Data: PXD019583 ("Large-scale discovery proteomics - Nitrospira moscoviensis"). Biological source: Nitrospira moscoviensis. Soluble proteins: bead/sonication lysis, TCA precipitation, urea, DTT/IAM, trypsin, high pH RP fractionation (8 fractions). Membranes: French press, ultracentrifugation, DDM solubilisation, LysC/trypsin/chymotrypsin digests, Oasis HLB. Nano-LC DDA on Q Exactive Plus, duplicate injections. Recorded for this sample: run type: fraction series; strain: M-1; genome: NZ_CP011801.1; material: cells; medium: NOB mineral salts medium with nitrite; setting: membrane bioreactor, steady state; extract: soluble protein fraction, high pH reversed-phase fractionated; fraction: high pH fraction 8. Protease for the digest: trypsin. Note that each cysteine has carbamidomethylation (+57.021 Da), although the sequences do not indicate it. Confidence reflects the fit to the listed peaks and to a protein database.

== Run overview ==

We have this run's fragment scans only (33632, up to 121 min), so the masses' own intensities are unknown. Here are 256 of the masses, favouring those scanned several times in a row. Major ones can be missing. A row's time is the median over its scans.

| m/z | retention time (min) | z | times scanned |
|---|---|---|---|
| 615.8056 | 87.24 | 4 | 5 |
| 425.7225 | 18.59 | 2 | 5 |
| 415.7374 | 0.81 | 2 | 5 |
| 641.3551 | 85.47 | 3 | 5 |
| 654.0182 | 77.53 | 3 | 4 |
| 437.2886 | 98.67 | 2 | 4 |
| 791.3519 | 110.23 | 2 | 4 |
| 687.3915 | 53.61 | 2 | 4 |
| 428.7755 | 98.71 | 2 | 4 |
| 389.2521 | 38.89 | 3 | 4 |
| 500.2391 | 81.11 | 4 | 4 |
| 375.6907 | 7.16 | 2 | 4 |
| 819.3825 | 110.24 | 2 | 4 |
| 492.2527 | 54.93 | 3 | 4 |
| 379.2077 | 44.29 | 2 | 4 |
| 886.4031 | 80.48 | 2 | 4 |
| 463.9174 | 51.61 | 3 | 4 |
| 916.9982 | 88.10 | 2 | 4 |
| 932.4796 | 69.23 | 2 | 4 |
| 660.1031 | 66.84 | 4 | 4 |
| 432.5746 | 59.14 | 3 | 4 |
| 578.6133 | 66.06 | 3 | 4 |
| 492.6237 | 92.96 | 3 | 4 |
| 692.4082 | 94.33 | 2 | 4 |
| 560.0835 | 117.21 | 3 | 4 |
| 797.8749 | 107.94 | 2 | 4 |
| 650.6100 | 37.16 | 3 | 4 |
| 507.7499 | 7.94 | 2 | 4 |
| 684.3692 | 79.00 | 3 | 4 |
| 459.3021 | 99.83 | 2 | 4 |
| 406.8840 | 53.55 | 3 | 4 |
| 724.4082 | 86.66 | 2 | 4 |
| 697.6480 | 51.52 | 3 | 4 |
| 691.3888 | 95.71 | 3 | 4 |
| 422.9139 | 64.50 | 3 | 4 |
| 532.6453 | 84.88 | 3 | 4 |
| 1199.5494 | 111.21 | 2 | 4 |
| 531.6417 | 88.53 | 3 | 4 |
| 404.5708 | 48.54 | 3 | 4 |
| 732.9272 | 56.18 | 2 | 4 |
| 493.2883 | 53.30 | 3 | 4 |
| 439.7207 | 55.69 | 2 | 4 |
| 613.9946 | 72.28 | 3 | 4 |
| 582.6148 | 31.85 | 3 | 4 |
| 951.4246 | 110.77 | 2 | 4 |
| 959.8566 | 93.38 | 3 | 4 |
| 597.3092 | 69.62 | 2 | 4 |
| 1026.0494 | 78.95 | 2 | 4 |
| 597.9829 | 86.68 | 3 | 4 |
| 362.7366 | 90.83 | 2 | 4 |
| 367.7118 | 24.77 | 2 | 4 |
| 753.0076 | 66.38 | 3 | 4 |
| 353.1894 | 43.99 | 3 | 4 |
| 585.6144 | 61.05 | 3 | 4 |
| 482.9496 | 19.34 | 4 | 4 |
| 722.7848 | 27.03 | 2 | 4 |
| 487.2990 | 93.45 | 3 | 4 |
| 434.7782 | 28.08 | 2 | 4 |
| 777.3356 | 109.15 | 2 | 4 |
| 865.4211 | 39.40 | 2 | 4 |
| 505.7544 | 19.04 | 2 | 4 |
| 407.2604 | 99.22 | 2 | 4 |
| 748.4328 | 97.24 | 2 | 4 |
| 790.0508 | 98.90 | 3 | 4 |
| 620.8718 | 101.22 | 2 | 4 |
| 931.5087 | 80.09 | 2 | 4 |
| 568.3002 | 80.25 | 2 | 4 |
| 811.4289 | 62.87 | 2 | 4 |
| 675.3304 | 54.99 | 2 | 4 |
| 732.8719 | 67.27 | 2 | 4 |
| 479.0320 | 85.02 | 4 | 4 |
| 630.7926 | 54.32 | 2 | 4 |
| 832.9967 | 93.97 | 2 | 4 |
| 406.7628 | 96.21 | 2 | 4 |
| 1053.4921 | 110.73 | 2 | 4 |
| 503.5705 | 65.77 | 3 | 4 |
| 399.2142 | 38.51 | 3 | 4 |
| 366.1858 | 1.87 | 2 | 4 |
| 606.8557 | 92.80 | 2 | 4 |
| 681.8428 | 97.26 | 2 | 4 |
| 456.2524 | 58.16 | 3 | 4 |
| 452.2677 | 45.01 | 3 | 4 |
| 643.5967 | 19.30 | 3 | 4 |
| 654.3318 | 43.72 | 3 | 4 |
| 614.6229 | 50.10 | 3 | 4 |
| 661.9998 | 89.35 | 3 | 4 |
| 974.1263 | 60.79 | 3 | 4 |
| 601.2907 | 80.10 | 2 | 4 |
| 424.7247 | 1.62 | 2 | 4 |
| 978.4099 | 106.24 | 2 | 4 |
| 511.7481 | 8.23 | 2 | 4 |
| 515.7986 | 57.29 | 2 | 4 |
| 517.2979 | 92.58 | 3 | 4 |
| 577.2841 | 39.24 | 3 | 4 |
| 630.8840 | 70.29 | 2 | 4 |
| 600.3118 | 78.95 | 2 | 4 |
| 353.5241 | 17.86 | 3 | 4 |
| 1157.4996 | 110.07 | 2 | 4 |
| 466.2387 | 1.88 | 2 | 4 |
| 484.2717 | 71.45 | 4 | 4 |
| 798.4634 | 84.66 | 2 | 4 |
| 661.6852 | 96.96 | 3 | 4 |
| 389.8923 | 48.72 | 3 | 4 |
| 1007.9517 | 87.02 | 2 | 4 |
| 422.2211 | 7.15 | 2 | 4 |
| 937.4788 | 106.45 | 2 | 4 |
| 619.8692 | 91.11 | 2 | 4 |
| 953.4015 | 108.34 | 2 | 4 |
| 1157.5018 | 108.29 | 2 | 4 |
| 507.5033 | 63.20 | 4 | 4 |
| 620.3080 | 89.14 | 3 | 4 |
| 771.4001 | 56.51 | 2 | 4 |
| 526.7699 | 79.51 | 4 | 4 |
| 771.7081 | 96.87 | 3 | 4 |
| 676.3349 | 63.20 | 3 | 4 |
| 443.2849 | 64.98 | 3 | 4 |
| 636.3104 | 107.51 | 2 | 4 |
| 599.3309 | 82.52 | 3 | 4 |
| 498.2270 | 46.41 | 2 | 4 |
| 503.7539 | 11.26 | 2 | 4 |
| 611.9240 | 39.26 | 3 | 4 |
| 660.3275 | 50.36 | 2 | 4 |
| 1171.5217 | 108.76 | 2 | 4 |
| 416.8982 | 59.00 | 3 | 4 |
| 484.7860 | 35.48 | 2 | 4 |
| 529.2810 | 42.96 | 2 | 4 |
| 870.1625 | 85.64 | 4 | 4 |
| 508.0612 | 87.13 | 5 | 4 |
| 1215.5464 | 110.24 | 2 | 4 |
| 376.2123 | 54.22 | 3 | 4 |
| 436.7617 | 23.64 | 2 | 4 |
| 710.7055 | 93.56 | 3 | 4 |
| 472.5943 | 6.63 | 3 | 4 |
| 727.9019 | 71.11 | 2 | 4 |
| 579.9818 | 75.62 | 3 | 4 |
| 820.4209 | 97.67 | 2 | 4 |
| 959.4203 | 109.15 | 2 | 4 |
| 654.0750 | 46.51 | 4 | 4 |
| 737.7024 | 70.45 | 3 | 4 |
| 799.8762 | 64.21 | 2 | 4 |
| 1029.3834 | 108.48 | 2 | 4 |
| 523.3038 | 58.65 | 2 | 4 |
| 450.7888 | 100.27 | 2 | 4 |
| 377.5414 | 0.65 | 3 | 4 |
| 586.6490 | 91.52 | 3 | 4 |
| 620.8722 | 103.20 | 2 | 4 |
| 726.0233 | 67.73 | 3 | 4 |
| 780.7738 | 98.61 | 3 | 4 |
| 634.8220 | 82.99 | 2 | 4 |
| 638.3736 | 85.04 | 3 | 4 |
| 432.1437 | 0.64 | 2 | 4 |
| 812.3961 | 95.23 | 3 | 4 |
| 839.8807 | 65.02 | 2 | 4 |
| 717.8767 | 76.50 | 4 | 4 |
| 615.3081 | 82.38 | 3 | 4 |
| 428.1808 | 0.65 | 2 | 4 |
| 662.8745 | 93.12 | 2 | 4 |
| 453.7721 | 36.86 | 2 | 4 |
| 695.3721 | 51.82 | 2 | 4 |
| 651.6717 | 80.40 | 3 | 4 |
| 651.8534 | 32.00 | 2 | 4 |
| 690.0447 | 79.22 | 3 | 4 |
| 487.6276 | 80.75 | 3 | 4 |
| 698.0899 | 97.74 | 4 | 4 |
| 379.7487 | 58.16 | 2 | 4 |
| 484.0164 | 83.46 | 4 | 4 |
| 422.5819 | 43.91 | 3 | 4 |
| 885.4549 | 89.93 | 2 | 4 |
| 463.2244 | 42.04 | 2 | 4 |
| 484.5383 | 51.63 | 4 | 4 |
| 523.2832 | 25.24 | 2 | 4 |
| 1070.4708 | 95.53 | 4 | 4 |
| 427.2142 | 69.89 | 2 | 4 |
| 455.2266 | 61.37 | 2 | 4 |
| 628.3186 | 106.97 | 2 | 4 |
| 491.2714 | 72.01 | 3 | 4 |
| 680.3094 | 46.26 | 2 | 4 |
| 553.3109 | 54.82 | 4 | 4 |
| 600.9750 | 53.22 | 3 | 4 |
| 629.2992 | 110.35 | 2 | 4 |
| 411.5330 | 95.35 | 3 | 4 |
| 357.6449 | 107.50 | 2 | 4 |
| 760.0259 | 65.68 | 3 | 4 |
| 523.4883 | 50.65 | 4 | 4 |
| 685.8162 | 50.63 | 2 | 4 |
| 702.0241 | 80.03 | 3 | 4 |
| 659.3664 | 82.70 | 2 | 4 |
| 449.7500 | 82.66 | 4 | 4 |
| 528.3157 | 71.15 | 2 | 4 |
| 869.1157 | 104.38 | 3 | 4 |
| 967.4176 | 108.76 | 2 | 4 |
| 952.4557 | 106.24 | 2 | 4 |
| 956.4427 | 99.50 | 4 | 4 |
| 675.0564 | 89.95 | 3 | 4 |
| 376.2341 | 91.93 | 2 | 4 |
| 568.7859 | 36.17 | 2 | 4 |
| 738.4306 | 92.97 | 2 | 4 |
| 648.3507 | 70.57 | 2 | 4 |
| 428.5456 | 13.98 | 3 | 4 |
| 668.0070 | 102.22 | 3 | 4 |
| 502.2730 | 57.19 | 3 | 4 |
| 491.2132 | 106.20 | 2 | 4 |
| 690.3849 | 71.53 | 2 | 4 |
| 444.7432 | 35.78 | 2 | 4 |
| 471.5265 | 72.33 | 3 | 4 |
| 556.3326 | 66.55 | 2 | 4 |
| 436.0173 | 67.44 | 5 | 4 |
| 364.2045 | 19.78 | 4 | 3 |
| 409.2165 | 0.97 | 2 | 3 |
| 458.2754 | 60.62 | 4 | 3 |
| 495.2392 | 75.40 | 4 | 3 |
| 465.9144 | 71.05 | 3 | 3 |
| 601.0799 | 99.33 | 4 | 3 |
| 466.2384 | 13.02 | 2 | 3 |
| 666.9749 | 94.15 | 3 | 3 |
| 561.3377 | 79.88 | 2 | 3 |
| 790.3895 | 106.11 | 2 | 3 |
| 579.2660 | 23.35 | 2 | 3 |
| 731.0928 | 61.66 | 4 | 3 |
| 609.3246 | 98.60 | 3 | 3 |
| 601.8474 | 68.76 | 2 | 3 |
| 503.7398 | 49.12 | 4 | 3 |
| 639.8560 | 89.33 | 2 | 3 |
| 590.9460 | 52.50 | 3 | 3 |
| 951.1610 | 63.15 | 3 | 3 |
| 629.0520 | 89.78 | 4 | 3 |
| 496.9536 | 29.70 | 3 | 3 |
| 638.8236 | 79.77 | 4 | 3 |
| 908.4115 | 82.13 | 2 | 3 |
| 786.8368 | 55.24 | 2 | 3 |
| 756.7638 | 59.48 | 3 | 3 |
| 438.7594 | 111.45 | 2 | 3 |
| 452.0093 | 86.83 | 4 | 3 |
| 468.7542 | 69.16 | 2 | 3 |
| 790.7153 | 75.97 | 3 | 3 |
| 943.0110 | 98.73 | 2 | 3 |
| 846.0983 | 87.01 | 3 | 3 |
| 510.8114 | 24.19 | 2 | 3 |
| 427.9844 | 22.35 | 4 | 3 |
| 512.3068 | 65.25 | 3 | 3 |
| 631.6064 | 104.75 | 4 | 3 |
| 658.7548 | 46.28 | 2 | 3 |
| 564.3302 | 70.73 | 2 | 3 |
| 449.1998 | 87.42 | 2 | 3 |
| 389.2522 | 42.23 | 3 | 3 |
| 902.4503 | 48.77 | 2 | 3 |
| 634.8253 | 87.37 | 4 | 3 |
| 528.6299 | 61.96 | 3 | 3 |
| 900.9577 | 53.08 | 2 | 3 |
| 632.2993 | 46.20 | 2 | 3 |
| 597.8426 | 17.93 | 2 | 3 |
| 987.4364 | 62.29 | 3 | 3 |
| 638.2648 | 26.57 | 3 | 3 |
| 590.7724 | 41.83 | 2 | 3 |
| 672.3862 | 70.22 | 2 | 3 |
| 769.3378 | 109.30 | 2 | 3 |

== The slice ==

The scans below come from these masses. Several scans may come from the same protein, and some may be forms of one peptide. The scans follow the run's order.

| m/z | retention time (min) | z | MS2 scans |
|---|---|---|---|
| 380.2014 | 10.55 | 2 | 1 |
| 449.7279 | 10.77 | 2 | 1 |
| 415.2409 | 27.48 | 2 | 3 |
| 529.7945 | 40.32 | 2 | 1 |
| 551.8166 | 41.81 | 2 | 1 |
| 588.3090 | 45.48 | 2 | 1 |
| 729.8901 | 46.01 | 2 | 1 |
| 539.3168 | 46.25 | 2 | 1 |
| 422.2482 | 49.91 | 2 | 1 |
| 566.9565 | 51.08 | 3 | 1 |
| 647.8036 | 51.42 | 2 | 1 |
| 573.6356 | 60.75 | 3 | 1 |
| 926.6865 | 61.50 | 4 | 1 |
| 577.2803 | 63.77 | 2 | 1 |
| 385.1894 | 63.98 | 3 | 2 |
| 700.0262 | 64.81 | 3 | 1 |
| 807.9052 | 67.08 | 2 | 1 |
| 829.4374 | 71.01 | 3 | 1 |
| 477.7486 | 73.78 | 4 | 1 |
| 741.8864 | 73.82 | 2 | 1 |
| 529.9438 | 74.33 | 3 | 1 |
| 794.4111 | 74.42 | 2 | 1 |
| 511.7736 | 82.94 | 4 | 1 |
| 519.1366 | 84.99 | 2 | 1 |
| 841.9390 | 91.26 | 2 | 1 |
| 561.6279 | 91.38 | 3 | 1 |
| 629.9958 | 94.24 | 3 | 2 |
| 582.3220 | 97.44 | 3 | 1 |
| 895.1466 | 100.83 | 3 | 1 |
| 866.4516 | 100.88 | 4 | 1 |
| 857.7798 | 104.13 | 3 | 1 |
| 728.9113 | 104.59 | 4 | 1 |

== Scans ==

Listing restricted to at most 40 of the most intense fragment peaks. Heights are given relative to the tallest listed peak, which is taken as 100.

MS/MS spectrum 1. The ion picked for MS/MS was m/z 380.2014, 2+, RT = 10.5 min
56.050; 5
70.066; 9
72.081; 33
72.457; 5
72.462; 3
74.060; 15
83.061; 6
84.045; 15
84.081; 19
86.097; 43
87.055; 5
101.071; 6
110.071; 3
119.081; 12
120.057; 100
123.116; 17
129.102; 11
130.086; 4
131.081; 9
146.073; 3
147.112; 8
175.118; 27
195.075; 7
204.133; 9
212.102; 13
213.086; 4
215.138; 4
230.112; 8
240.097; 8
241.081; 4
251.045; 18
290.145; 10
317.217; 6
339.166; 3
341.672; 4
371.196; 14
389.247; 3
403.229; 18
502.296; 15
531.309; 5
Likeliest peptide: QGEQLGK
Estimated confidence: unlikely, 25%
Other possibilities: QEGQLGK (unlikely, 15%)
Two adjacent residues could be the other way round.
Fragment annotation, assuming the first: 147.11 (y1) | 204.13 (y2) | 317.22 (y3) | 129.10 (y1-H2O) | 130.09 (y1-NH3) | 101.07 (a1) | 371.20 (precursor-H2O++) | 84.05 (E-H2O immonium) | 84.08 (K-NH3 immonium) | 86.10 (L/I immonium)

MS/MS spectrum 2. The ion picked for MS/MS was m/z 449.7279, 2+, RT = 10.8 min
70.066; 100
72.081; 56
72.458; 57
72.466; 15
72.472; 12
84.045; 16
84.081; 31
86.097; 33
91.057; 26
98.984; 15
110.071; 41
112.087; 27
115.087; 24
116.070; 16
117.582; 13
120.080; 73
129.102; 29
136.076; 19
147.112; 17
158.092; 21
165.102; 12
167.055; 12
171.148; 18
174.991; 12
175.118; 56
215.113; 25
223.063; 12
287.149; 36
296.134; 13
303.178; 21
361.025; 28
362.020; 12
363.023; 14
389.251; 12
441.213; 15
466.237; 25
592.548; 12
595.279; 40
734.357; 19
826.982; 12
Likeliest peptide: FREYAGR
Estimated confidence: confident, 98%
Other possibilities: none
Fragment annotation: 175.12 (y1) | 303.18 (y3) | 466.24 (y4) | 595.28 (y5) | 158.09 (y1-NH3) | 215.11 (y2-NH3) | 734.36 (y6-NH3) | 287.15 (b2-NH3) | 441.21 (precursor-NH3++) | 84.05 (E-H2O immonium) | 112.09 (R-NH3 immonium) | 120.08 (F immonium) | 136.08 (Y immonium)

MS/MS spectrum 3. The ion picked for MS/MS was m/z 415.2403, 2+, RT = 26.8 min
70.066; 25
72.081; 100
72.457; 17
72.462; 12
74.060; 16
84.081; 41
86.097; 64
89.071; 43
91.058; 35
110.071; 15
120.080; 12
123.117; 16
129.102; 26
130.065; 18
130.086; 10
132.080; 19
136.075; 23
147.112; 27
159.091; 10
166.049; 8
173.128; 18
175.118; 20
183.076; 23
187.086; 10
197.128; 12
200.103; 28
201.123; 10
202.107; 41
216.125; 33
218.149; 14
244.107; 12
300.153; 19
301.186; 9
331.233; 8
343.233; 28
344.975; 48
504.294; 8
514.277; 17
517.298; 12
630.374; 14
Likeliest peptide: AQLADLAK
Estimated confidence: confident, 99%
Other possibilities: none
Fragment annotation: 147.11 (y1) | 218.15 (y2) | 331.23 (y3) | 517.30 (y5) | 630.37 (y6) | 200.10 (b2) | 129.10 (y1-H2O) | 130.09 (y1-NH3) | 201.12 (y2-NH3) | 183.08 (b2-NH3) | 300.15 (int(LAD)) | 84.08 (K-NH3 immonium) | 86.10 (L/I immonium)

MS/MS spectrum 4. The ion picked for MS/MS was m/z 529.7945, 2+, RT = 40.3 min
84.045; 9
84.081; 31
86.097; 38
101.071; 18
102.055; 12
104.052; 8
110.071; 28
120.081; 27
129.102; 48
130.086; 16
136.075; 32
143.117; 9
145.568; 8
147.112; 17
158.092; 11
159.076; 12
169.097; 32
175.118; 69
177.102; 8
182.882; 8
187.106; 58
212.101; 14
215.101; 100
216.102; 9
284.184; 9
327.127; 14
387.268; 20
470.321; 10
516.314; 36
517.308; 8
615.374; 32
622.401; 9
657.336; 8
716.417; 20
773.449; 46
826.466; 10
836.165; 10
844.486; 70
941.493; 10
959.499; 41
Likeliest peptide: VDAGTVELVR
Estimated confidence: confident, 99%
Other possibilities: none
Fragment annotation: 175.12 (y1) | 387.27 (y3) | 516.31 (y4) | 615.37 (y5) | 716.42 (y6) | 773.45 (y7) | 844.49 (y8) | 959.50 (y9) | 215.10 (b2) | 158.09 (y1-NH3) | 826.47 (y8-H2O) | 941.49 (y9-H2O) | 187.11 (a2) | 159.08 (int(GT)) | 84.05 (E-H2O immonium) | 86.10 (L/I immonium) | 102.06 (E immonium) | 216.10 (b2 iso1)

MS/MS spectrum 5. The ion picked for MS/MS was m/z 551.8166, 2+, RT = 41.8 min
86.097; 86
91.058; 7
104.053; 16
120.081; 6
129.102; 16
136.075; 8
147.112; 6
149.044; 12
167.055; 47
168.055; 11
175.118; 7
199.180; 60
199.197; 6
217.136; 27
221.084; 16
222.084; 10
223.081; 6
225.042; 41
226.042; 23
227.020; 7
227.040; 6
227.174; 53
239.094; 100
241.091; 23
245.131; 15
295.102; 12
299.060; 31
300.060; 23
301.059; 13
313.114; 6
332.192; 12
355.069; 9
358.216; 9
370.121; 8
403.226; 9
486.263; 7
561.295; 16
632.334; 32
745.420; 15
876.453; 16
Likeliest peptide: ILMIAGTAGAGK
Estimated confidence: confident, 99%
Other possibilities: none
Fragment annotation: 147.11 (y1) | 332.19 (y4) | 403.23 (y5) | 561.30 (y7) | 632.33 (y8) | 745.42 (y9) | 876.45 (y10) | 227.17 (b2) | 358.22 (b3) | 129.10 (y1-H2O) | 486.26 (y6-H2O) | 199.18 (a2) | 217.14 (int(LM-CO)) | 245.13 (int(LM)) | 86.10 (L/I immonium) | 104.05 (M immonium)

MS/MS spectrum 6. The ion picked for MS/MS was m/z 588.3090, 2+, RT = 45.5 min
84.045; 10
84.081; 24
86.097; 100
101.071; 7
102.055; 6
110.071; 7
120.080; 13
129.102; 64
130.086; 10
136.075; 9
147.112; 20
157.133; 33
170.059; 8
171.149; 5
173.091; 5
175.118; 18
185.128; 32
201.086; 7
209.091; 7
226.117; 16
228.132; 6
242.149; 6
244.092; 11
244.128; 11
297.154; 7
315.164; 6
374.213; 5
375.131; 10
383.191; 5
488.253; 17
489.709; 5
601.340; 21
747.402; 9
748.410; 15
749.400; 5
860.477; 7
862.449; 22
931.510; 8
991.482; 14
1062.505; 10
Likeliest peptide: IAENFLNQAR
Estimated confidence: confident, 99%
Other possibilities: none
Fragment annotation: 175.12 (y1) | 374.21 (y3) | 488.25 (y4) | 601.34 (y5) | 748.41 (y6) | 862.45 (y7) | 991.48 (y8) | 185.13 (b2) | 157.13 (a2) | 173.09 (int(AE-CO)) | 201.09 (int(AE)) | 228.13 (int(LN)) | 244.09 (int(EN)) | 84.05 (E-H2O immonium) | 86.10 (L/I immonium) | 101.07 (Q immonium) | 102.06 (E immonium) | 120.08 (F immonium)

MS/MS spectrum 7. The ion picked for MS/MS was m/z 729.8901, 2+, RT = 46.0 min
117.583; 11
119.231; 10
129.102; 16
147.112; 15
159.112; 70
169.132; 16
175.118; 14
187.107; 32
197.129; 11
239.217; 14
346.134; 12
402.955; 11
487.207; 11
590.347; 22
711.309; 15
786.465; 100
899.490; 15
Likeliest peptide: SVSGDNLPVGTTLAK
Estimated confidence: probable, 90%
Other possibilities: none
Fragment annotation: 147.11 (y1) | 590.35 (y6) | 786.47 (y8) | 187.11 (b2) | 129.10 (y1-H2O) | 159.11 (a2) | 169.13 (int(PV-CO)) | 197.13 (int(PV))

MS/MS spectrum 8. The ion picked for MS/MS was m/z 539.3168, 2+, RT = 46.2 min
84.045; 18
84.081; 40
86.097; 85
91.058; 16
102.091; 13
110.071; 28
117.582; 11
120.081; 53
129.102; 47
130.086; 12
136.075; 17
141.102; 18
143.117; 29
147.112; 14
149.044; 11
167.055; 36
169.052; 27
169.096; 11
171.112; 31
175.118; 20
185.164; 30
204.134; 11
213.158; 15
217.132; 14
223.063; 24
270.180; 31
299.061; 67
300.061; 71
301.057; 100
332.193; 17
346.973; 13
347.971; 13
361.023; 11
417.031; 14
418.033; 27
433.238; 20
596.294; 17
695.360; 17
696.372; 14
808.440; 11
Likeliest peptide: GLVIVYTGAGK
Estimated confidence: confident, 99%
Other possibilities: none
Fragment annotation: 147.11 (y1) | 204.13 (y2) | 332.19 (y4) | 433.24 (y5) | 596.29 (y6) | 695.36 (y7) | 808.44 (y8) | 171.11 (b2) | 270.18 (b3) | 129.10 (y1-H2O) | 130.09 (y1-NH3) | 143.12 (a2) | 84.08 (K-NH3 immonium) | 86.10 (L/I immonium) | 136.08 (Y immonium)

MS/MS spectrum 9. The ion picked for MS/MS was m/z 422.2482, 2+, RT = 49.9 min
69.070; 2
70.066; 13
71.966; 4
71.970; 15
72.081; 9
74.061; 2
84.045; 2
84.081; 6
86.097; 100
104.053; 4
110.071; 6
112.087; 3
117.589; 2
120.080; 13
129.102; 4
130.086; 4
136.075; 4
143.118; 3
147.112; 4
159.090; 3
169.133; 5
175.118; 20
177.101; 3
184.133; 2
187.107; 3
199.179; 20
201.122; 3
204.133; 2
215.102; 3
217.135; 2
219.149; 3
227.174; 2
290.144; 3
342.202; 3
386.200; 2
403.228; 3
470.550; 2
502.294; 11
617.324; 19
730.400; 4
Likeliest peptide: LLDVLDR
Estimated confidence: confident, 99%
Other possibilities: none
Fragment annotation: 175.12 (y1) | 290.14 (y2) | 403.23 (y3) | 502.29 (y4) | 617.32 (y5) | 730.40 (y6) | 227.17 (b2) | 342.20 (b3) | 386.20 (y3-NH3) | 199.18 (a2) | 187.11 (int(DV-CO)) | 215.10 (int(DV)) | 72.08 (V immonium) | 86.10 (L/I immonium) | 112.09 (R-NH3 immonium)

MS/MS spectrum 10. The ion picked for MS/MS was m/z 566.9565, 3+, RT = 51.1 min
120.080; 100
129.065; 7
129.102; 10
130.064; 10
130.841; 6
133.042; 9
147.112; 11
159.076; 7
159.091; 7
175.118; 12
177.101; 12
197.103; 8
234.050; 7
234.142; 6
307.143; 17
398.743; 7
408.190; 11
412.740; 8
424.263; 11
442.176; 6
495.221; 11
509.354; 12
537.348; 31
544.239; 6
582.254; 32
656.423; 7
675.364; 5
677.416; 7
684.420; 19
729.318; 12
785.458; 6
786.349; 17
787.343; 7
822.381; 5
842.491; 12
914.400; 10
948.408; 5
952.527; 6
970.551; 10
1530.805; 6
Likeliest peptide: GRPILFTGAGFSSTCK
Estimated confidence: confident, 99%
Other possibilities: none
Fragment annotation: 147.11 (y1) | 307.14 (y2) | 408.19 (y3) | 495.22 (y4) | 582.25 (y5) | 729.32 (y6) | 786.35 (y7) | 914.40 (y9) | 424.26 (b4) | 537.35 (b5) | 684.42 (b6) | 785.46 (b7) | 842.49 (b8) | 970.55 (b10) | 129.10 (y1-H2O) | 197.10 (b2-NH3) | 412.74 (b8-H2O++) | 952.53 (b10-H2O) | 509.35 (a5) | 656.42 (a6) | 129.07 (int(GA)) | 159.08 (int(TG)) | 120.08 (F immonium) | 133.04 (C(cam) immonium)

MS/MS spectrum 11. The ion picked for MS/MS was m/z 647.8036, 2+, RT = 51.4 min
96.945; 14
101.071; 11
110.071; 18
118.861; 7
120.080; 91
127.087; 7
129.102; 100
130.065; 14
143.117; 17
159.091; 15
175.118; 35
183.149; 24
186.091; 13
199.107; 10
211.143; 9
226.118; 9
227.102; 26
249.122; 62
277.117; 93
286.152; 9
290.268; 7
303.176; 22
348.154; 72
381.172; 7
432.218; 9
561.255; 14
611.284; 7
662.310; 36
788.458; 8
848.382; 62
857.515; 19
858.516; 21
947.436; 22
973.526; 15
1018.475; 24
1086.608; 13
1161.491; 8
Likeliest peptide: FEAVWTEEQR
Estimated confidence: confident, 99%
Other possibilities: none
Fragment annotation: 175.12 (y1) | 303.18 (y2) | 432.22 (y3) | 561.26 (y4) | 662.31 (y5) | 848.38 (y6) | 277.12 (b2) | 348.15 (b3) | 286.15 (y2-NH3) | 249.12 (a2) | 101.07 (Q immonium) | 120.08 (F immonium) | 159.09 (W immonium)

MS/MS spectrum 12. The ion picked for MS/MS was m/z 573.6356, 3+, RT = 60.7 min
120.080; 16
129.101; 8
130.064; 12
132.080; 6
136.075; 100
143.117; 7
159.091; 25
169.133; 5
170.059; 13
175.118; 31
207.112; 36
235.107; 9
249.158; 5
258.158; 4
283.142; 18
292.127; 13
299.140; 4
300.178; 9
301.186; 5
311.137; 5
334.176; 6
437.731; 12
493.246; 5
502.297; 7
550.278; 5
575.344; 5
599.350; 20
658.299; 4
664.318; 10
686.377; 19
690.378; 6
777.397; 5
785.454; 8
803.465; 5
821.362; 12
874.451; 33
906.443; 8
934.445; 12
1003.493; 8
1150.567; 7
Likeliest peptide: EMRPGSYLVSPVLDR
Estimated confidence: probable, 90%
Other possibilities: none
Fragment annotation: 175.12 (y1) | 502.30 (y4) | 599.35 (y5) | 300.18 (y5++) | 686.38 (y6) | 785.45 (y7) | 658.30 (b6) | 821.36 (b7) | 934.45 (b8) | 906.44 (a8) | 136.08 (Y immonium)
Probably mixed in: AYGLYFEPLNCSKR (3+), giving 235.11 (b2) | 292.13 (b3) | 550.28 (y4) | 664.32 (y5) | 777.40 (y6) | 874.45 (y7) | 1003.49 (y8) | 1150.57 (y9)

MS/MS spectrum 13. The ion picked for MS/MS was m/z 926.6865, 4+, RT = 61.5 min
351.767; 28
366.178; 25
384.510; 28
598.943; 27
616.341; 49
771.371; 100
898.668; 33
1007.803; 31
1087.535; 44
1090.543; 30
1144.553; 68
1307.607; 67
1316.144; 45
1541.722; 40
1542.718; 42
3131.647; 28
Likeliest peptide: IHDAGMTTSSAPIVAIDAHSADPHYGPSATDSSPIGR via the M+1 peak
Estimated confidence: possible, 60%
Other possibilities: none
Fragment annotation: 616.34 (y6) | 1087.54 (y11) | 1144.55 (y12) | 1307.61 (y13) | 1541.72 (y15) | 771.37 (y15++) | 1316.14 (y26++) | 366.18 (b3) | 1542.72 (y15 iso1)

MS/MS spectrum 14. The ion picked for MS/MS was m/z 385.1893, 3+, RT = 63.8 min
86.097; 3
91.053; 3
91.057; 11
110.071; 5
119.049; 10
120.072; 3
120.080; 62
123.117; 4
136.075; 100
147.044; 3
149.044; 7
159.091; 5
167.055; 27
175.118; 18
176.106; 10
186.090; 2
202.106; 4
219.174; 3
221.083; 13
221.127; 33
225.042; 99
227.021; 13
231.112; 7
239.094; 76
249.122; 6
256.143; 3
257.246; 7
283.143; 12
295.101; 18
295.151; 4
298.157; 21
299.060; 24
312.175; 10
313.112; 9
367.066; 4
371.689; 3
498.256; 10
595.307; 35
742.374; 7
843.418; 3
Likeliest peptide: YFTFPWHR
Estimated confidence: confident, 99%
Other possibilities: none
Fragment annotation: 175.12 (y1) | 312.18 (y2) | 498.26 (y3) | 595.31 (y4) | 298.16 (y4++) | 742.37 (y5) | 371.69 (y5++) | 843.42 (y6) | 295.15 (y2-NH3) | 283.14 (a2) | 221.13 (int(FT-CO)) | 231.11 (int(FT-H2O)) | 249.12 (int(FT)) | 110.07 (H immonium) | 120.08 (F immonium) | 136.08 (Y immonium) | 159.09 (W immonium)

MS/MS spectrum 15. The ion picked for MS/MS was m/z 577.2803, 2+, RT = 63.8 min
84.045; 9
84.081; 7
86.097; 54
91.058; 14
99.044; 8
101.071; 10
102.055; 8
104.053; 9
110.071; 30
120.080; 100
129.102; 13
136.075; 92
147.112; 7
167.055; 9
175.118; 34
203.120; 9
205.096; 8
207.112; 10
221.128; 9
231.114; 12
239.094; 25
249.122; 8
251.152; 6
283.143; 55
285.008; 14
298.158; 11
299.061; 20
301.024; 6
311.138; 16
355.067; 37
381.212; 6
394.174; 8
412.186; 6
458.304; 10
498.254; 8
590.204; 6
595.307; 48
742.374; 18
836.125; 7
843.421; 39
Same neutral mass as scan 14, at another charge and at about the same time. Shared peaks include that scan's y1, y3, y4, y4++, y5 and y6.
Likeliest peptide: YFTFPWHR
Estimated confidence: confident, 99%
Other possibilities: none
Fragment annotation: 175.12 (y1) | 498.25 (y3) | 595.31 (y4) | 298.16 (y4++) | 742.37 (y5) | 843.42 (y6) | 311.14 (b2) | 412.19 (b3) | 394.17 (b3-H2O) | 283.14 (a2) | 221.13 (int(FT-CO)) | 231.11 (int(FT-H2O)) | 249.12 (int(FT)) | 110.07 (H immonium) | 120.08 (F immonium) | 136.08 (Y immonium)

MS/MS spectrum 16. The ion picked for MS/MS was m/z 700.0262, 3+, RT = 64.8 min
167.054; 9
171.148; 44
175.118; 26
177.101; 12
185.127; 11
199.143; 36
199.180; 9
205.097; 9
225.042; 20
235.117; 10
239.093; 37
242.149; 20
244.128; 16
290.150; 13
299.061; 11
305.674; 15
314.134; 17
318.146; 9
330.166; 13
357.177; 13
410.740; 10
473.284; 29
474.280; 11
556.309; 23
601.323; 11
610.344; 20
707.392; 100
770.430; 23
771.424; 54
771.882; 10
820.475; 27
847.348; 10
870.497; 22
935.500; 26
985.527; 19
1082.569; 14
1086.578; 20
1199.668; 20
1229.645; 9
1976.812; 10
Likeliest peptide: LQDKAPSEFFDLPHGLQR
Estimated confidence: confident, 99%
Other possibilities: none
Fragment annotation: 175.12 (y1) | 473.28 (y4) | 610.34 (y5) | 305.67 (y5++) | 707.39 (y6) | 820.48 (y7) | 410.74 (y7++) | 935.50 (y8) | 1082.57 (y9) | 1229.65 (y10) | 771.88 (y13++) | 242.15 (b2) | 357.18 (b3) | 556.31 (b5) | 235.12 (int(PH)) | 244.13 (int(DK)) | 314.13 (int(PSE))

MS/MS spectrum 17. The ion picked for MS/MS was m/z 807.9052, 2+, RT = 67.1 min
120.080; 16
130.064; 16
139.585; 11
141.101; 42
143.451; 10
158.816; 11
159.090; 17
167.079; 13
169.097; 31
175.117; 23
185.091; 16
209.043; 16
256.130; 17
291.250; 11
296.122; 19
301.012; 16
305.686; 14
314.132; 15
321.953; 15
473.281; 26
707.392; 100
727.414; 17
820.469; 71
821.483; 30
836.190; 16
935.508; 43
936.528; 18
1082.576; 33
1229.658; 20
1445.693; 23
Likeliest peptide: APSEFFDLPHGLQR via the M+1 peak
Estimated confidence: confident, 99%
Other possibilities: none
Fragment annotation: 175.12 (y1) | 473.28 (y4) | 707.39 (y6) | 820.47 (y7) | 935.51 (y8) | 1082.58 (y9) | 1229.66 (y10) | 1445.69 (y12) | 169.10 (b2) | 256.13 (b3) | 141.10 (a2) | 185.09 (int(PS)) | 296.12 (int(PSE-H2O)) | 314.13 (int(PSE)) | 120.08 (F immonium)

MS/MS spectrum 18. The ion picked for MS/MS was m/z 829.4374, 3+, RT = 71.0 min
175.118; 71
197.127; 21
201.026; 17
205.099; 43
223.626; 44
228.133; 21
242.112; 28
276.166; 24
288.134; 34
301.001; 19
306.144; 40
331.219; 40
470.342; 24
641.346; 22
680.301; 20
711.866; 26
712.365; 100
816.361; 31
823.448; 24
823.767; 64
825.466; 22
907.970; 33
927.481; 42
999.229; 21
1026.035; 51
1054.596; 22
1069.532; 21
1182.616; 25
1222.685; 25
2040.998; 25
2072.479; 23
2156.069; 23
Likeliest peptide: GFTLPRPLATVSLSNVGTNDDRR
Estimated confidence: probable, 90%
Other possibilities: none
Fragment annotation: 175.12 (y1) | 331.22 (y2) | 223.63 (y3++) | 907.97 (y17++) | 205.10 (b2) | 306.14 (b3) | 1054.60 (b10) | 2156.07 (b21) | 816.36 (y7-NH3) | 1026.04 (y19-NH3++) | 288.13 (b3-H2O) | 1222.69 (b12-H2O) | 1069.53 (b21-H2O++) | 823.45 (precursor-H2O+++) | 823.77 (precursor-NH3+++)

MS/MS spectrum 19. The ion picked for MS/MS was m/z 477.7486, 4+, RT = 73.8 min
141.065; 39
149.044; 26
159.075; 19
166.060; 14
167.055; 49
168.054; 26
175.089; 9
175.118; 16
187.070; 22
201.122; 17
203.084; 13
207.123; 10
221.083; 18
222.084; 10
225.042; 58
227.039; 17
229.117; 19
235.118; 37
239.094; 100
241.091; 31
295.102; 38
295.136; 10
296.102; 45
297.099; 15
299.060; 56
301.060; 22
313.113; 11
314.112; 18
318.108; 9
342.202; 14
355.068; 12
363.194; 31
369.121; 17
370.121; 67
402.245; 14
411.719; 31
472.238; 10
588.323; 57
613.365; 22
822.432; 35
Likeliest peptide: ADAMLLDLKDPHWLNR
Estimated confidence: probable, 90%
Other possibilities: none
Fragment annotation: 175.12 (y1) | 402.25 (y3) | 588.32 (y4) | 363.19 (y5++) | 822.43 (y6) | 411.72 (y6++) | 187.07 (b2) | 159.08 (a2) | 318.11 (int(DAM)) | 342.20 (int(LLD)) | 472.24 (int(DLKD))

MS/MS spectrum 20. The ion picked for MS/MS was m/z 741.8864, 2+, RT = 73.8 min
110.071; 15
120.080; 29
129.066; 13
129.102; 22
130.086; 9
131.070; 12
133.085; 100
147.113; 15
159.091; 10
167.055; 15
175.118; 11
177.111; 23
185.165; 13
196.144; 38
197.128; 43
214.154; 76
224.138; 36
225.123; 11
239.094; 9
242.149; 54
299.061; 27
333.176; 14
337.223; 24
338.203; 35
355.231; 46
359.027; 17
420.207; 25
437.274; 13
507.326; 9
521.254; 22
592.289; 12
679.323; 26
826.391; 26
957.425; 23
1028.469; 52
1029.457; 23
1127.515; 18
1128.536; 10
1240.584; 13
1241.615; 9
Likeliest peptide: QLLVAMFSATSGEK via the M+1 peak
Estimated confidence: confident, 99%
Other possibilities: none
Fragment annotation: 147.11 (y1) | 333.18 (y3) | 420.21 (y4) | 521.25 (y5) | 592.29 (y6) | 679.32 (y7) | 826.39 (y8) | 957.43 (y9) | 1028.47 (y10) | 242.15 (b2) | 355.23 (b3) | 129.10 (y1-H2O) | 130.09 (y1-NH3) | 224.14 (b2-H2O) | 225.12 (b2-NH3) | 337.22 (b3-H2O) | 338.20 (b3-NH3) | 437.27 (b4-NH3) | 507.33 (b5-H2O) | 214.15 (a2) | 120.08 (F immonium)

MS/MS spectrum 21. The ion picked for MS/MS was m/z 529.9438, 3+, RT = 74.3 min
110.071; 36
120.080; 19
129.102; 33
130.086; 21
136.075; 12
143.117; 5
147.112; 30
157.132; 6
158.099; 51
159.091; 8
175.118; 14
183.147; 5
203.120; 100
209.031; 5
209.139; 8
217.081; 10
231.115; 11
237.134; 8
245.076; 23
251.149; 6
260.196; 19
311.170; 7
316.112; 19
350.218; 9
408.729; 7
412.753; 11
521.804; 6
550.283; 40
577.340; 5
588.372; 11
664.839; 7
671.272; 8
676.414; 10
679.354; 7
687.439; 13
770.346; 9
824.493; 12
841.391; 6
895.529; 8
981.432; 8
Likeliest peptide: MVDEAFAHVAASVLK
Estimated confidence: confident, 99%
Other possibilities: none
Fragment annotation: 147.11 (y1) | 260.20 (y2) | 588.37 (y6) | 687.44 (y7) | 824.49 (y8) | 412.75 (y8++) | 895.53 (y9) | 521.80 (y10++) | 679.35 (y13++) | 231.12 (b2) | 129.10 (y1-H2O) | 130.09 (y1-NH3) | 203.12 (a2) | 209.14 (int(HV-CO)) | 217.08 (int(DE-CO)) | 237.13 (int(HV)) | 245.08 (int(DE)) | 316.11 (int(DEA)) | 110.07 (H immonium) | 120.08 (F immonium)

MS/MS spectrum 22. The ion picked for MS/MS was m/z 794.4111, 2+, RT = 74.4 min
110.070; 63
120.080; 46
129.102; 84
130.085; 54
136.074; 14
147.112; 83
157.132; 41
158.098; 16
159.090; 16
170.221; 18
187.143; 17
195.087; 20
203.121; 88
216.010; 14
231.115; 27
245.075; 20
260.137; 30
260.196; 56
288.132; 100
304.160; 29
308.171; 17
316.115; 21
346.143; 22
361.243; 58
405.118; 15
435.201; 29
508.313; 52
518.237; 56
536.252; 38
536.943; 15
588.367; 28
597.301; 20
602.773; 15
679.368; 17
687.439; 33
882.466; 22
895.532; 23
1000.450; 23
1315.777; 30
Same neutral mass as scan 21, at another charge and at about the same time. Recurring here: scan 21's b2, y1, y2, y6, y7 and y9.
Likeliest peptide: MVDEAFAHVAASVLK
Estimated confidence: confident, 99%
Other possibilities: none
Fragment annotation: 147.11 (y1) | 260.20 (y2) | 588.37 (y6) | 687.44 (y7) | 895.53 (y9) | 231.12 (b2) | 346.14 (b3) | 1000.45 (b9) | 536.25 (b10++) | 129.10 (y1-H2O) | 130.09 (y1-NH3) | 203.12 (a2) | 245.08 (int(DE)) | 308.17 (int(AHV)) | 316.12 (int(DEA)) | 110.07 (H immonium) | 120.08 (F immonium)

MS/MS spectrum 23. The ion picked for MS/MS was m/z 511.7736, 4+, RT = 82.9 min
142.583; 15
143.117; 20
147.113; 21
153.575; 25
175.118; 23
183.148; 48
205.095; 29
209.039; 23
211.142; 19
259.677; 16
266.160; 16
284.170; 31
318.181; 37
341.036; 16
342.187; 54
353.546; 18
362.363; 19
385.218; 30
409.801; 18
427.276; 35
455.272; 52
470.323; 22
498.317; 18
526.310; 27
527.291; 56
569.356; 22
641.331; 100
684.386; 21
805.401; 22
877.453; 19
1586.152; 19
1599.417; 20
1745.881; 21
Likeliest peptide: RGQIADPIFGLAFMAATHK
Estimated confidence: confident, 99%
Other possibilities: none
Fragment annotation: 147.11 (y1) | 284.17 (y2) | 385.22 (y3) | 527.29 (y5) | 805.40 (y7) | 342.19 (b3) | 455.27 (b4) | 526.31 (b5) | 641.33 (b6) | 266.16 (y2-H2O) | 427.28 (a4) | 498.32 (a5) | 183.15 (int(PI-CO)) | 205.10 (int(FG)) | 211.14 (int(PI)) | 318.18 (int(IFG))

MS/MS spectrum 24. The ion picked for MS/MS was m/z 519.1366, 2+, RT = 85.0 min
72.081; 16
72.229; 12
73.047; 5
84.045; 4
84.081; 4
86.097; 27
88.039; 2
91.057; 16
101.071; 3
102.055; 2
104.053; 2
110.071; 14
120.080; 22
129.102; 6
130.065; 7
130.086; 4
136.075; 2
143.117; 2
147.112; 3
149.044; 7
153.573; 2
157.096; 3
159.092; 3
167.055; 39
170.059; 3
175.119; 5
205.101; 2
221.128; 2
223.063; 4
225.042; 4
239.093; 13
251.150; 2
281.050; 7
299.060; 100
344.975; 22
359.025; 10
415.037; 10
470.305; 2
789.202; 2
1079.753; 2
Likeliest peptide: no confident match

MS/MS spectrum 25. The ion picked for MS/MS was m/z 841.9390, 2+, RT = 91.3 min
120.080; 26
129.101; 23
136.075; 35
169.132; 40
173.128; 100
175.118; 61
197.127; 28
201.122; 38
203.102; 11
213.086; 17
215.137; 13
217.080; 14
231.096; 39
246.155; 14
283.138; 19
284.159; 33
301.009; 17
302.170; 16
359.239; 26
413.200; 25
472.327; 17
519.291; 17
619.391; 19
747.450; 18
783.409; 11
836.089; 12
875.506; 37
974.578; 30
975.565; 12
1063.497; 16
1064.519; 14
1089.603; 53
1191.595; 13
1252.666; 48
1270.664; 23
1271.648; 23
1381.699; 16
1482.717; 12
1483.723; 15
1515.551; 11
Likeliest peptide: SLTEYDVQQFILAR
Estimated confidence: confident, 99%
Other possibilities: none
Fragment annotation: 175.12 (y1) | 246.16 (y2) | 359.24 (y3) | 472.33 (y4) | 619.39 (y5) | 747.45 (y6) | 875.51 (y7) | 974.58 (y8) | 1089.60 (y9) | 1252.67 (y10) | 1381.70 (y11) | 201.12 (b2) | 302.17 (b3) | 284.16 (b3-H2O) | 413.20 (b4-H2O) | 173.13 (a2) | 197.13 (int(LT-H2O)) | 203.10 (int(TE-CO)) | 213.09 (int(TE-H2O)) | 215.14 (int(LT)) | 231.10 (int(TE)) | 120.08 (F immonium) | 136.08 (Y immonium)

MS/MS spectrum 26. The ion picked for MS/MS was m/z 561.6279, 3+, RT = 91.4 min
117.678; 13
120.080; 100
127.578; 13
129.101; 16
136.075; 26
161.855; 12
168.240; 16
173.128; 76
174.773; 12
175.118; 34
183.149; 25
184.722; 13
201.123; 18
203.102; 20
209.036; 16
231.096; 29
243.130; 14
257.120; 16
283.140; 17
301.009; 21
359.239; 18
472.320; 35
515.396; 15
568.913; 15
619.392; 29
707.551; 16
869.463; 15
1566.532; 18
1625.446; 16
The same neutral mass as scan 25, in a different charge state and at about the same time. The peaks in common include scan 25's b2, y1, y3, y4 and y5.
Likeliest peptide: SLTEYDVQQFILAR
Estimated confidence: probable, 90%
Other possibilities: none
Fragment annotation: 175.12 (y1) | 359.24 (y3) | 472.32 (y4) | 619.39 (y5) | 201.12 (b2) | 173.13 (a2) | 203.10 (int(TE-CO)) | 231.10 (int(TE)) | 120.08 (F immonium) | 136.08 (Y immonium)

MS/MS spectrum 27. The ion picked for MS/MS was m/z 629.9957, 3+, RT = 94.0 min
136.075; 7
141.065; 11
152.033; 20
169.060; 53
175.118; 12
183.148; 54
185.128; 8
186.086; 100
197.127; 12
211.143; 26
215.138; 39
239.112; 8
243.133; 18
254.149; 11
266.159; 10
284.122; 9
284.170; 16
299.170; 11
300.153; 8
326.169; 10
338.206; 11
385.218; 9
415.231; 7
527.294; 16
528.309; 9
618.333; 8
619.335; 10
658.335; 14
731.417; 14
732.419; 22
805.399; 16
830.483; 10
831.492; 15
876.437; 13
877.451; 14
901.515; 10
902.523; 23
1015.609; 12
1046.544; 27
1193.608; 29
Relative to scan 23, the neutral mass is about 156.10 Da lighter. Shared peaks include scan 23's y2, y3, y5 and y7. Moved by the same mass: scan 23's b3 to 186.09 (b2 here), b4 to 299.17 (b3 here).
Likeliest peptide: GQIADPIFGLAFMAATHK
Estimated confidence: confident, 99%
Other possibilities: none
Fragment annotation: 284.17 (y2) | 385.22 (y3) | 527.29 (y5) | 658.34 (y6) | 805.40 (y7) | 876.44 (y8) | 1046.54 (y10) | 1193.61 (y11) | 186.09 (b2) | 299.17 (b3) | 266.16 (y2-H2O) | 169.06 (b2-NH3) | 183.15 (int(PI-CO)) | 185.13 (int(IA)) | 211.14 (int(PI)) | 239.11 (int(TH)) | 284.12 (int(ADP)) | 300.15 (int(IAD)) | 326.17 (int(DPI)) | 415.23 (int(PIFG))

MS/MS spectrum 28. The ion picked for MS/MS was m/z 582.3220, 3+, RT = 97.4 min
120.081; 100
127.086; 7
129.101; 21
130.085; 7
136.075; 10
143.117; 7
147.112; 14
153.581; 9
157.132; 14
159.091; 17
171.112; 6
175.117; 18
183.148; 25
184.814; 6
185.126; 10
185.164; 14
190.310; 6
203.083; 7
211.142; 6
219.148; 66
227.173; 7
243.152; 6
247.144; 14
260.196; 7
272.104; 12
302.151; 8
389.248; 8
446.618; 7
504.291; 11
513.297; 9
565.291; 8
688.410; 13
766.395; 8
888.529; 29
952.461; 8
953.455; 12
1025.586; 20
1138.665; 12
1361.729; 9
Likeliest peptide: FVAMSALHSLWILTR
Estimated confidence: confident, 99%
Other possibilities: none
Fragment annotation: 175.12 (y1) | 389.25 (y3) | 688.41 (y5) | 888.53 (y7) | 1025.59 (y8) | 513.30 (y8++) | 1138.67 (y9) | 247.14 (b2) | 504.29 (y8-H2O++) | 219.15 (a2) | 143.12 (int(VA-CO)) | 157.13 (int(AL-CO)) | 171.11 (int(VA)) | 185.13 (int(AL)) | 203.08 (int(AM)) | 227.17 (int(IL)) | 302.15 (int(VAM)) | 120.08 (F immonium) | 159.09 (W immonium)

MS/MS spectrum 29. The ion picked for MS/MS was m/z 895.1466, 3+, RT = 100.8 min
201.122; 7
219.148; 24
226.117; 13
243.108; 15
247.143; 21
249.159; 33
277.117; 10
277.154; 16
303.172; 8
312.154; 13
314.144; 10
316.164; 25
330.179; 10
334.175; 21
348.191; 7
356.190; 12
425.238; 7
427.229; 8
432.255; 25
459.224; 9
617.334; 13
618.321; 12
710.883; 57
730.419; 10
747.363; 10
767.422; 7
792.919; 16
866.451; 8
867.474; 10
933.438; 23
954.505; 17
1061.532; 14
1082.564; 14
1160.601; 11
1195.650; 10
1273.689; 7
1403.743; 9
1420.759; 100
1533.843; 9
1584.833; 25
Likeliest peptide: VFSLFEANQLIPQLQSHLSQVQR via the M+1 peak
Estimated confidence: confident, 98%
Other possibilities: none
Fragment annotation: 303.17 (y2) | 617.33 (y5) | 730.42 (y6) | 867.47 (y7) | 954.51 (y8) | 1082.56 (y9) | 1195.65 (y10) | 1420.76 (y12) | 710.88 (y12++) | 1533.84 (y13) | 767.42 (y13++) | 247.14 (b2) | 334.18 (b3) | 425.24 (y7-H2O++) | 1403.74 (y12-NH3) | 316.16 (b3-H2O) | 219.15 (a2) | 201.12 (int(SL)) | 226.12 (int(PQ)) | 243.11 (int(NQ)) | 277.12 (int(FE)) | 314.14 (int(ANQ)) | 330.18 (int(FSL-H2O)) | 348.19 (int(FSL)) | 356.19 (int(NQL)) | 427.23 (int(ANQL))

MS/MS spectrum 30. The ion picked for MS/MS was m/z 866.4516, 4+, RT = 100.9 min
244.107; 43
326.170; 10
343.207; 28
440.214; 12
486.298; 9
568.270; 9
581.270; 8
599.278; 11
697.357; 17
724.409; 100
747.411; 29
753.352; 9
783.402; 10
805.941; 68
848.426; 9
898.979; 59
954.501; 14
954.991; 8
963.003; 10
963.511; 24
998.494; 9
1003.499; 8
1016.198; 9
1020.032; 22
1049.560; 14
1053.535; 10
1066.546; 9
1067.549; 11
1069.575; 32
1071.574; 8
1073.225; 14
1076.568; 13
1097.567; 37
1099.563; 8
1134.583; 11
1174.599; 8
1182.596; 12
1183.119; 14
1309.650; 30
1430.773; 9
Likeliest peptide: GWATLDRPTVPDINQWYPVVWLRPQEPAR via the M+2 peak
Estimated confidence: probable, 90%
Other possibilities: none
Fragment annotation: 343.21 (y3) | 697.36 (y6) | 724.41 (y12++) | 805.94 (y13++) | 898.98 (y14++) | 963.00 (y15++) | 1020.03 (y16++) | 1076.57 (y17++) | 1182.60 (y19++) | 1049.56 (y26+++) | 1073.23 (y27+++) | 244.11 (b2) | 998.49 (b9) | 1097.57 (b10) | 1309.65 (b12) | 954.50 (b24+++) | 1430.77 (y12-NH3) | 1067.55 (y17-H2O++) | 1069.58 (a10) | 326.17 (int(PDI)) | 440.21 (int(PDIN)) | 568.27 (int(PDINQ)) | 963.51 (y15++ iso1)

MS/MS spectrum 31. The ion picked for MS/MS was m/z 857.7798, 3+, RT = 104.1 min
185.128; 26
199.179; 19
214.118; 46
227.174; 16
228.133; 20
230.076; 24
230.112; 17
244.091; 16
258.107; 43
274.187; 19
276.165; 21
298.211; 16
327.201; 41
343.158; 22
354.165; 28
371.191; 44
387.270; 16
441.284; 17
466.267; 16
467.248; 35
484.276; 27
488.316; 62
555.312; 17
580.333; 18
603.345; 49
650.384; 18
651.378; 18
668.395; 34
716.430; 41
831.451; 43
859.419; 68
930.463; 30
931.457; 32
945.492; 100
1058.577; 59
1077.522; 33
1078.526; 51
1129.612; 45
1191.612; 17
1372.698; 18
Likeliest peptide: QEILLALNDSTNEALNDIDTLVR via the M+1 peak
Estimated confidence: confident, 98%
Other possibilities: none
Fragment annotation: 274.19 (y2) | 387.27 (y3) | 488.32 (y4) | 603.35 (y5) | 716.43 (y6) | 831.45 (y7) | 945.49 (y8) | 1058.58 (y9) | 1129.61 (y10) | 1372.70 (y12) | 258.11 (b2) | 371.19 (b3) | 484.28 (b4) | 668.40 (b6) | 354.17 (b3-NH3) | 466.27 (b4-H2O) | 467.25 (b4-NH3) | 580.33 (b5-NH3) | 650.38 (b6-H2O) | 230.11 (a2) | 185.13 (int(LA)) | 199.18 (int(IL-CO)) | 227.17 (int(IL)) | 228.13 (int(LN)) | 230.08 (int(ND)) | 244.09 (int(NE)) | 298.21 (int(LLA)) | 343.16 (int(LND))

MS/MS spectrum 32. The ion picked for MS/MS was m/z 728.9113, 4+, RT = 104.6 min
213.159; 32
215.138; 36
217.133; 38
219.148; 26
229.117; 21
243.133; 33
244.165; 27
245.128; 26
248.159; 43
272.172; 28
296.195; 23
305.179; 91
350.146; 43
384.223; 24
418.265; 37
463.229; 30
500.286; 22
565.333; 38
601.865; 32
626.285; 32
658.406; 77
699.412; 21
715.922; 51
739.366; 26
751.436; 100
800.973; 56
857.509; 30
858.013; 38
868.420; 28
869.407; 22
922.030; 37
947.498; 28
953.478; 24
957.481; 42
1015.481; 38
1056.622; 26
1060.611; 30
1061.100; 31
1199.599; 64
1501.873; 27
Likeliest peptide: LAFPDHLYLELVADIVSRPVVFIGTK
Estimated confidence: probable, 90%
Other possibilities: none
Fragment annotation: 248.16 (y2) | 305.18 (y3) | 418.27 (y4) | 565.33 (y5) | 601.87 (y11++) | 658.41 (y12++) | 715.92 (y13++) | 1501.87 (y14) | 751.44 (y14++) | 800.97 (y15++) | 857.51 (y16++) | 922.03 (y17++) | 957.48 (b8) | 1199.60 (b10) | 213.16 (int(LV)) | 215.14 (int(LE-CO)) | 217.13 (int(FP-CO)) | 229.12 (int(DI)) | 243.13 (int(LE)) | 245.13 (int(FP)) | 296.20 (int(PVV)) | 350.15 (int(PDH)) | 463.23 (int(PDHL)) | 858.01 (y16++ iso1)

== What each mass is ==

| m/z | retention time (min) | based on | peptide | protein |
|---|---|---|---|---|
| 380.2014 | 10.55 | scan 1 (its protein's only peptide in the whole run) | QGEQLGK (only a guess) | PRC-barrel domain-containing protein (A0A0K2GDR5), if the peptide is right (rests on one peptide) |
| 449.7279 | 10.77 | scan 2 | FREYAGR | Novel STAND NTPase 5 domain-containing protein (A0A0K2G995) |
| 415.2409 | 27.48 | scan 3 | AQLADLAK | TPM domain-containing protein (A0A0K2GHH3) |
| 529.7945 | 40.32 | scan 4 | VDAGTVELVR | Peptidase M24 (A0A0K2G6Q5) |
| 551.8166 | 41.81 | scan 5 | ILMIAGTAGAGK | Novel STAND NTPase 5 domain-containing protein (A0A0K2G995) |
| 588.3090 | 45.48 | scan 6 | IAENFLNQAR | Novel STAND NTPase 5 domain-containing protein (A0A0K2G995) |
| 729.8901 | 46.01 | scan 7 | SVSGDNLPVGTTLAK | Novel STAND NTPase 5 domain-containing protein (A0A0K2G995) |
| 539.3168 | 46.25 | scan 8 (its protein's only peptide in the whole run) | GLVIVYTGAGK | cobO (rests on one peptide) |
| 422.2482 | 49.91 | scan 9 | LLDVLDR | Novel STAND NTPase 5 domain-containing protein (A0A0K2G995) |
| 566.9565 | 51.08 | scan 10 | GRPILFTGAGFSSTCK | Novel STAND NTPase 5 domain-containing protein (A0A0K2G995) |
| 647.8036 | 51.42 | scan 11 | FEAVWTEEQR | Peptidase M24 (A0A0K2G6Q5) |
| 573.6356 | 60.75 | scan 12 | EMRPGSYLVSPVLDR | Novel STAND NTPase 5 domain-containing protein (A0A0K2G995) |
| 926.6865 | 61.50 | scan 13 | IHDAGMTTSSAPIVAIDAHSADPHYGPSATDSSPIGR via the M+1 peak (uncertain) | Peptidase M24 (A0A0K2G6Q5), if the peptide is right |
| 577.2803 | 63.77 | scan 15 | YFTFPWHR | Novel STAND NTPase 5 domain-containing protein (A0A0K2G995) |
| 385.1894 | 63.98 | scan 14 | YFTFPWHR | Novel STAND NTPase 5 domain-containing protein (A0A0K2G995) |
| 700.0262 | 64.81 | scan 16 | LQDKAPSEFFDLPHGLQR | Novel STAND NTPase 5 domain-containing protein (A0A0K2G995) |
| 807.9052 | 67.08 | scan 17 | APSEFFDLPHGLQR via the M+1 peak | Novel STAND NTPase 5 domain-containing protein (A0A0K2G995) |
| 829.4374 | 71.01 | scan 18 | GFTLPRPLATVSLSNVGTNDDRR | Novel STAND NTPase 5 domain-containing protein (A0A0K2G995) |
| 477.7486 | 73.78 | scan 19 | ADAMLLDLKDPHWLNR | HEAT repeat domain-containing protein (A0A0K2GJ17) |
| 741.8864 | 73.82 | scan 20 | QLLVAMFSATSGEK via the M+1 peak | Novel STAND NTPase 5 domain-containing protein (A0A0K2G995) |
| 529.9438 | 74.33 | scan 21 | MVDEAFAHVAASVLK | Peptidase M24 (A0A0K2G6Q5) |
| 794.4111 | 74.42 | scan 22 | MVDEAFAHVAASVLK | Peptidase M24 (A0A0K2G6Q5) |
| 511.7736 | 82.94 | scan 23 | RGQIADPIFGLAFMAATHK | Novel STAND NTPase 5 domain-containing protein (A0A0K2G995) |
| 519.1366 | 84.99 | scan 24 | no label | - |
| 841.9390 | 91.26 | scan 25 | SLTEYDVQQFILAR | Peptidase M24 (A0A0K2G6Q5) |
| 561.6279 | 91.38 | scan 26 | SLTEYDVQQFILAR | Peptidase M24 (A0A0K2G6Q5) |
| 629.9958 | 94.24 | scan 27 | GQIADPIFGLAFMAATHK | Novel STAND NTPase 5 domain-containing protein (A0A0K2G995) |
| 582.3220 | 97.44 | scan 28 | FVAMSALHSLWILTR | HEAT repeat domain-containing protein (A0A0K2GD76) |
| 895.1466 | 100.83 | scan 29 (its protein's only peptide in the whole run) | VFSLFEANQLIPQLQSHLSQVQR via the M+1 peak | DUF2203 domain-containing protein (A0A0K2G8G6) (rests on one peptide) |
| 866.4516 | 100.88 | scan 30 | GWATLDRPTVPDINQWYPVVWLRPQEPAR via the M+2 peak | TPM domain-containing protein (A0A0K2GHH3) |
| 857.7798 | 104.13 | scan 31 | QEILLALNDSTNEALNDIDTLVR via the M+1 peak | Novel STAND NTPase 5 domain-containing protein (A0A0K2G995) |
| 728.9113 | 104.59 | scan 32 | LAFPDHLYLELVADIVSRPVVFIGTK | Novel STAND NTPase 5 domain-containing protein (A0A0K2G995) |

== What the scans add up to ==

- Scans 2, 5, 6, 7, 9, 10, 12, 14, 15, 16, 17, 18, 20, 23, 27, 31 and 32: 16 peptides of Novel STAND NTPase 5 domain-containing protein (NITMOv2_0746, A0A0K2G995). These scans cover residues 32-62, 117-124, 140-162, 195-220, 243-257, 367-378, 490-496, 515-553, 571-593, 623-641 and 706-715 of its 836 residues.
- Scans 3 and 30: 2 peptides of TPM domain-containing protein (NITMOv2_3680, A0A0K2GHH3). These scans cover residues 110-117 and 180-208 of its 256 residues.
- Scans 4, 11, 21, 22, 25 and 26: 4 peptides of Peptidase M24 (NITMOv2_0188, A0A0K2G6Q5). These scans cover residues 125-134, 150-159, 172-186 and 189-202 of its 403 residues. Scan 13 may belong here too.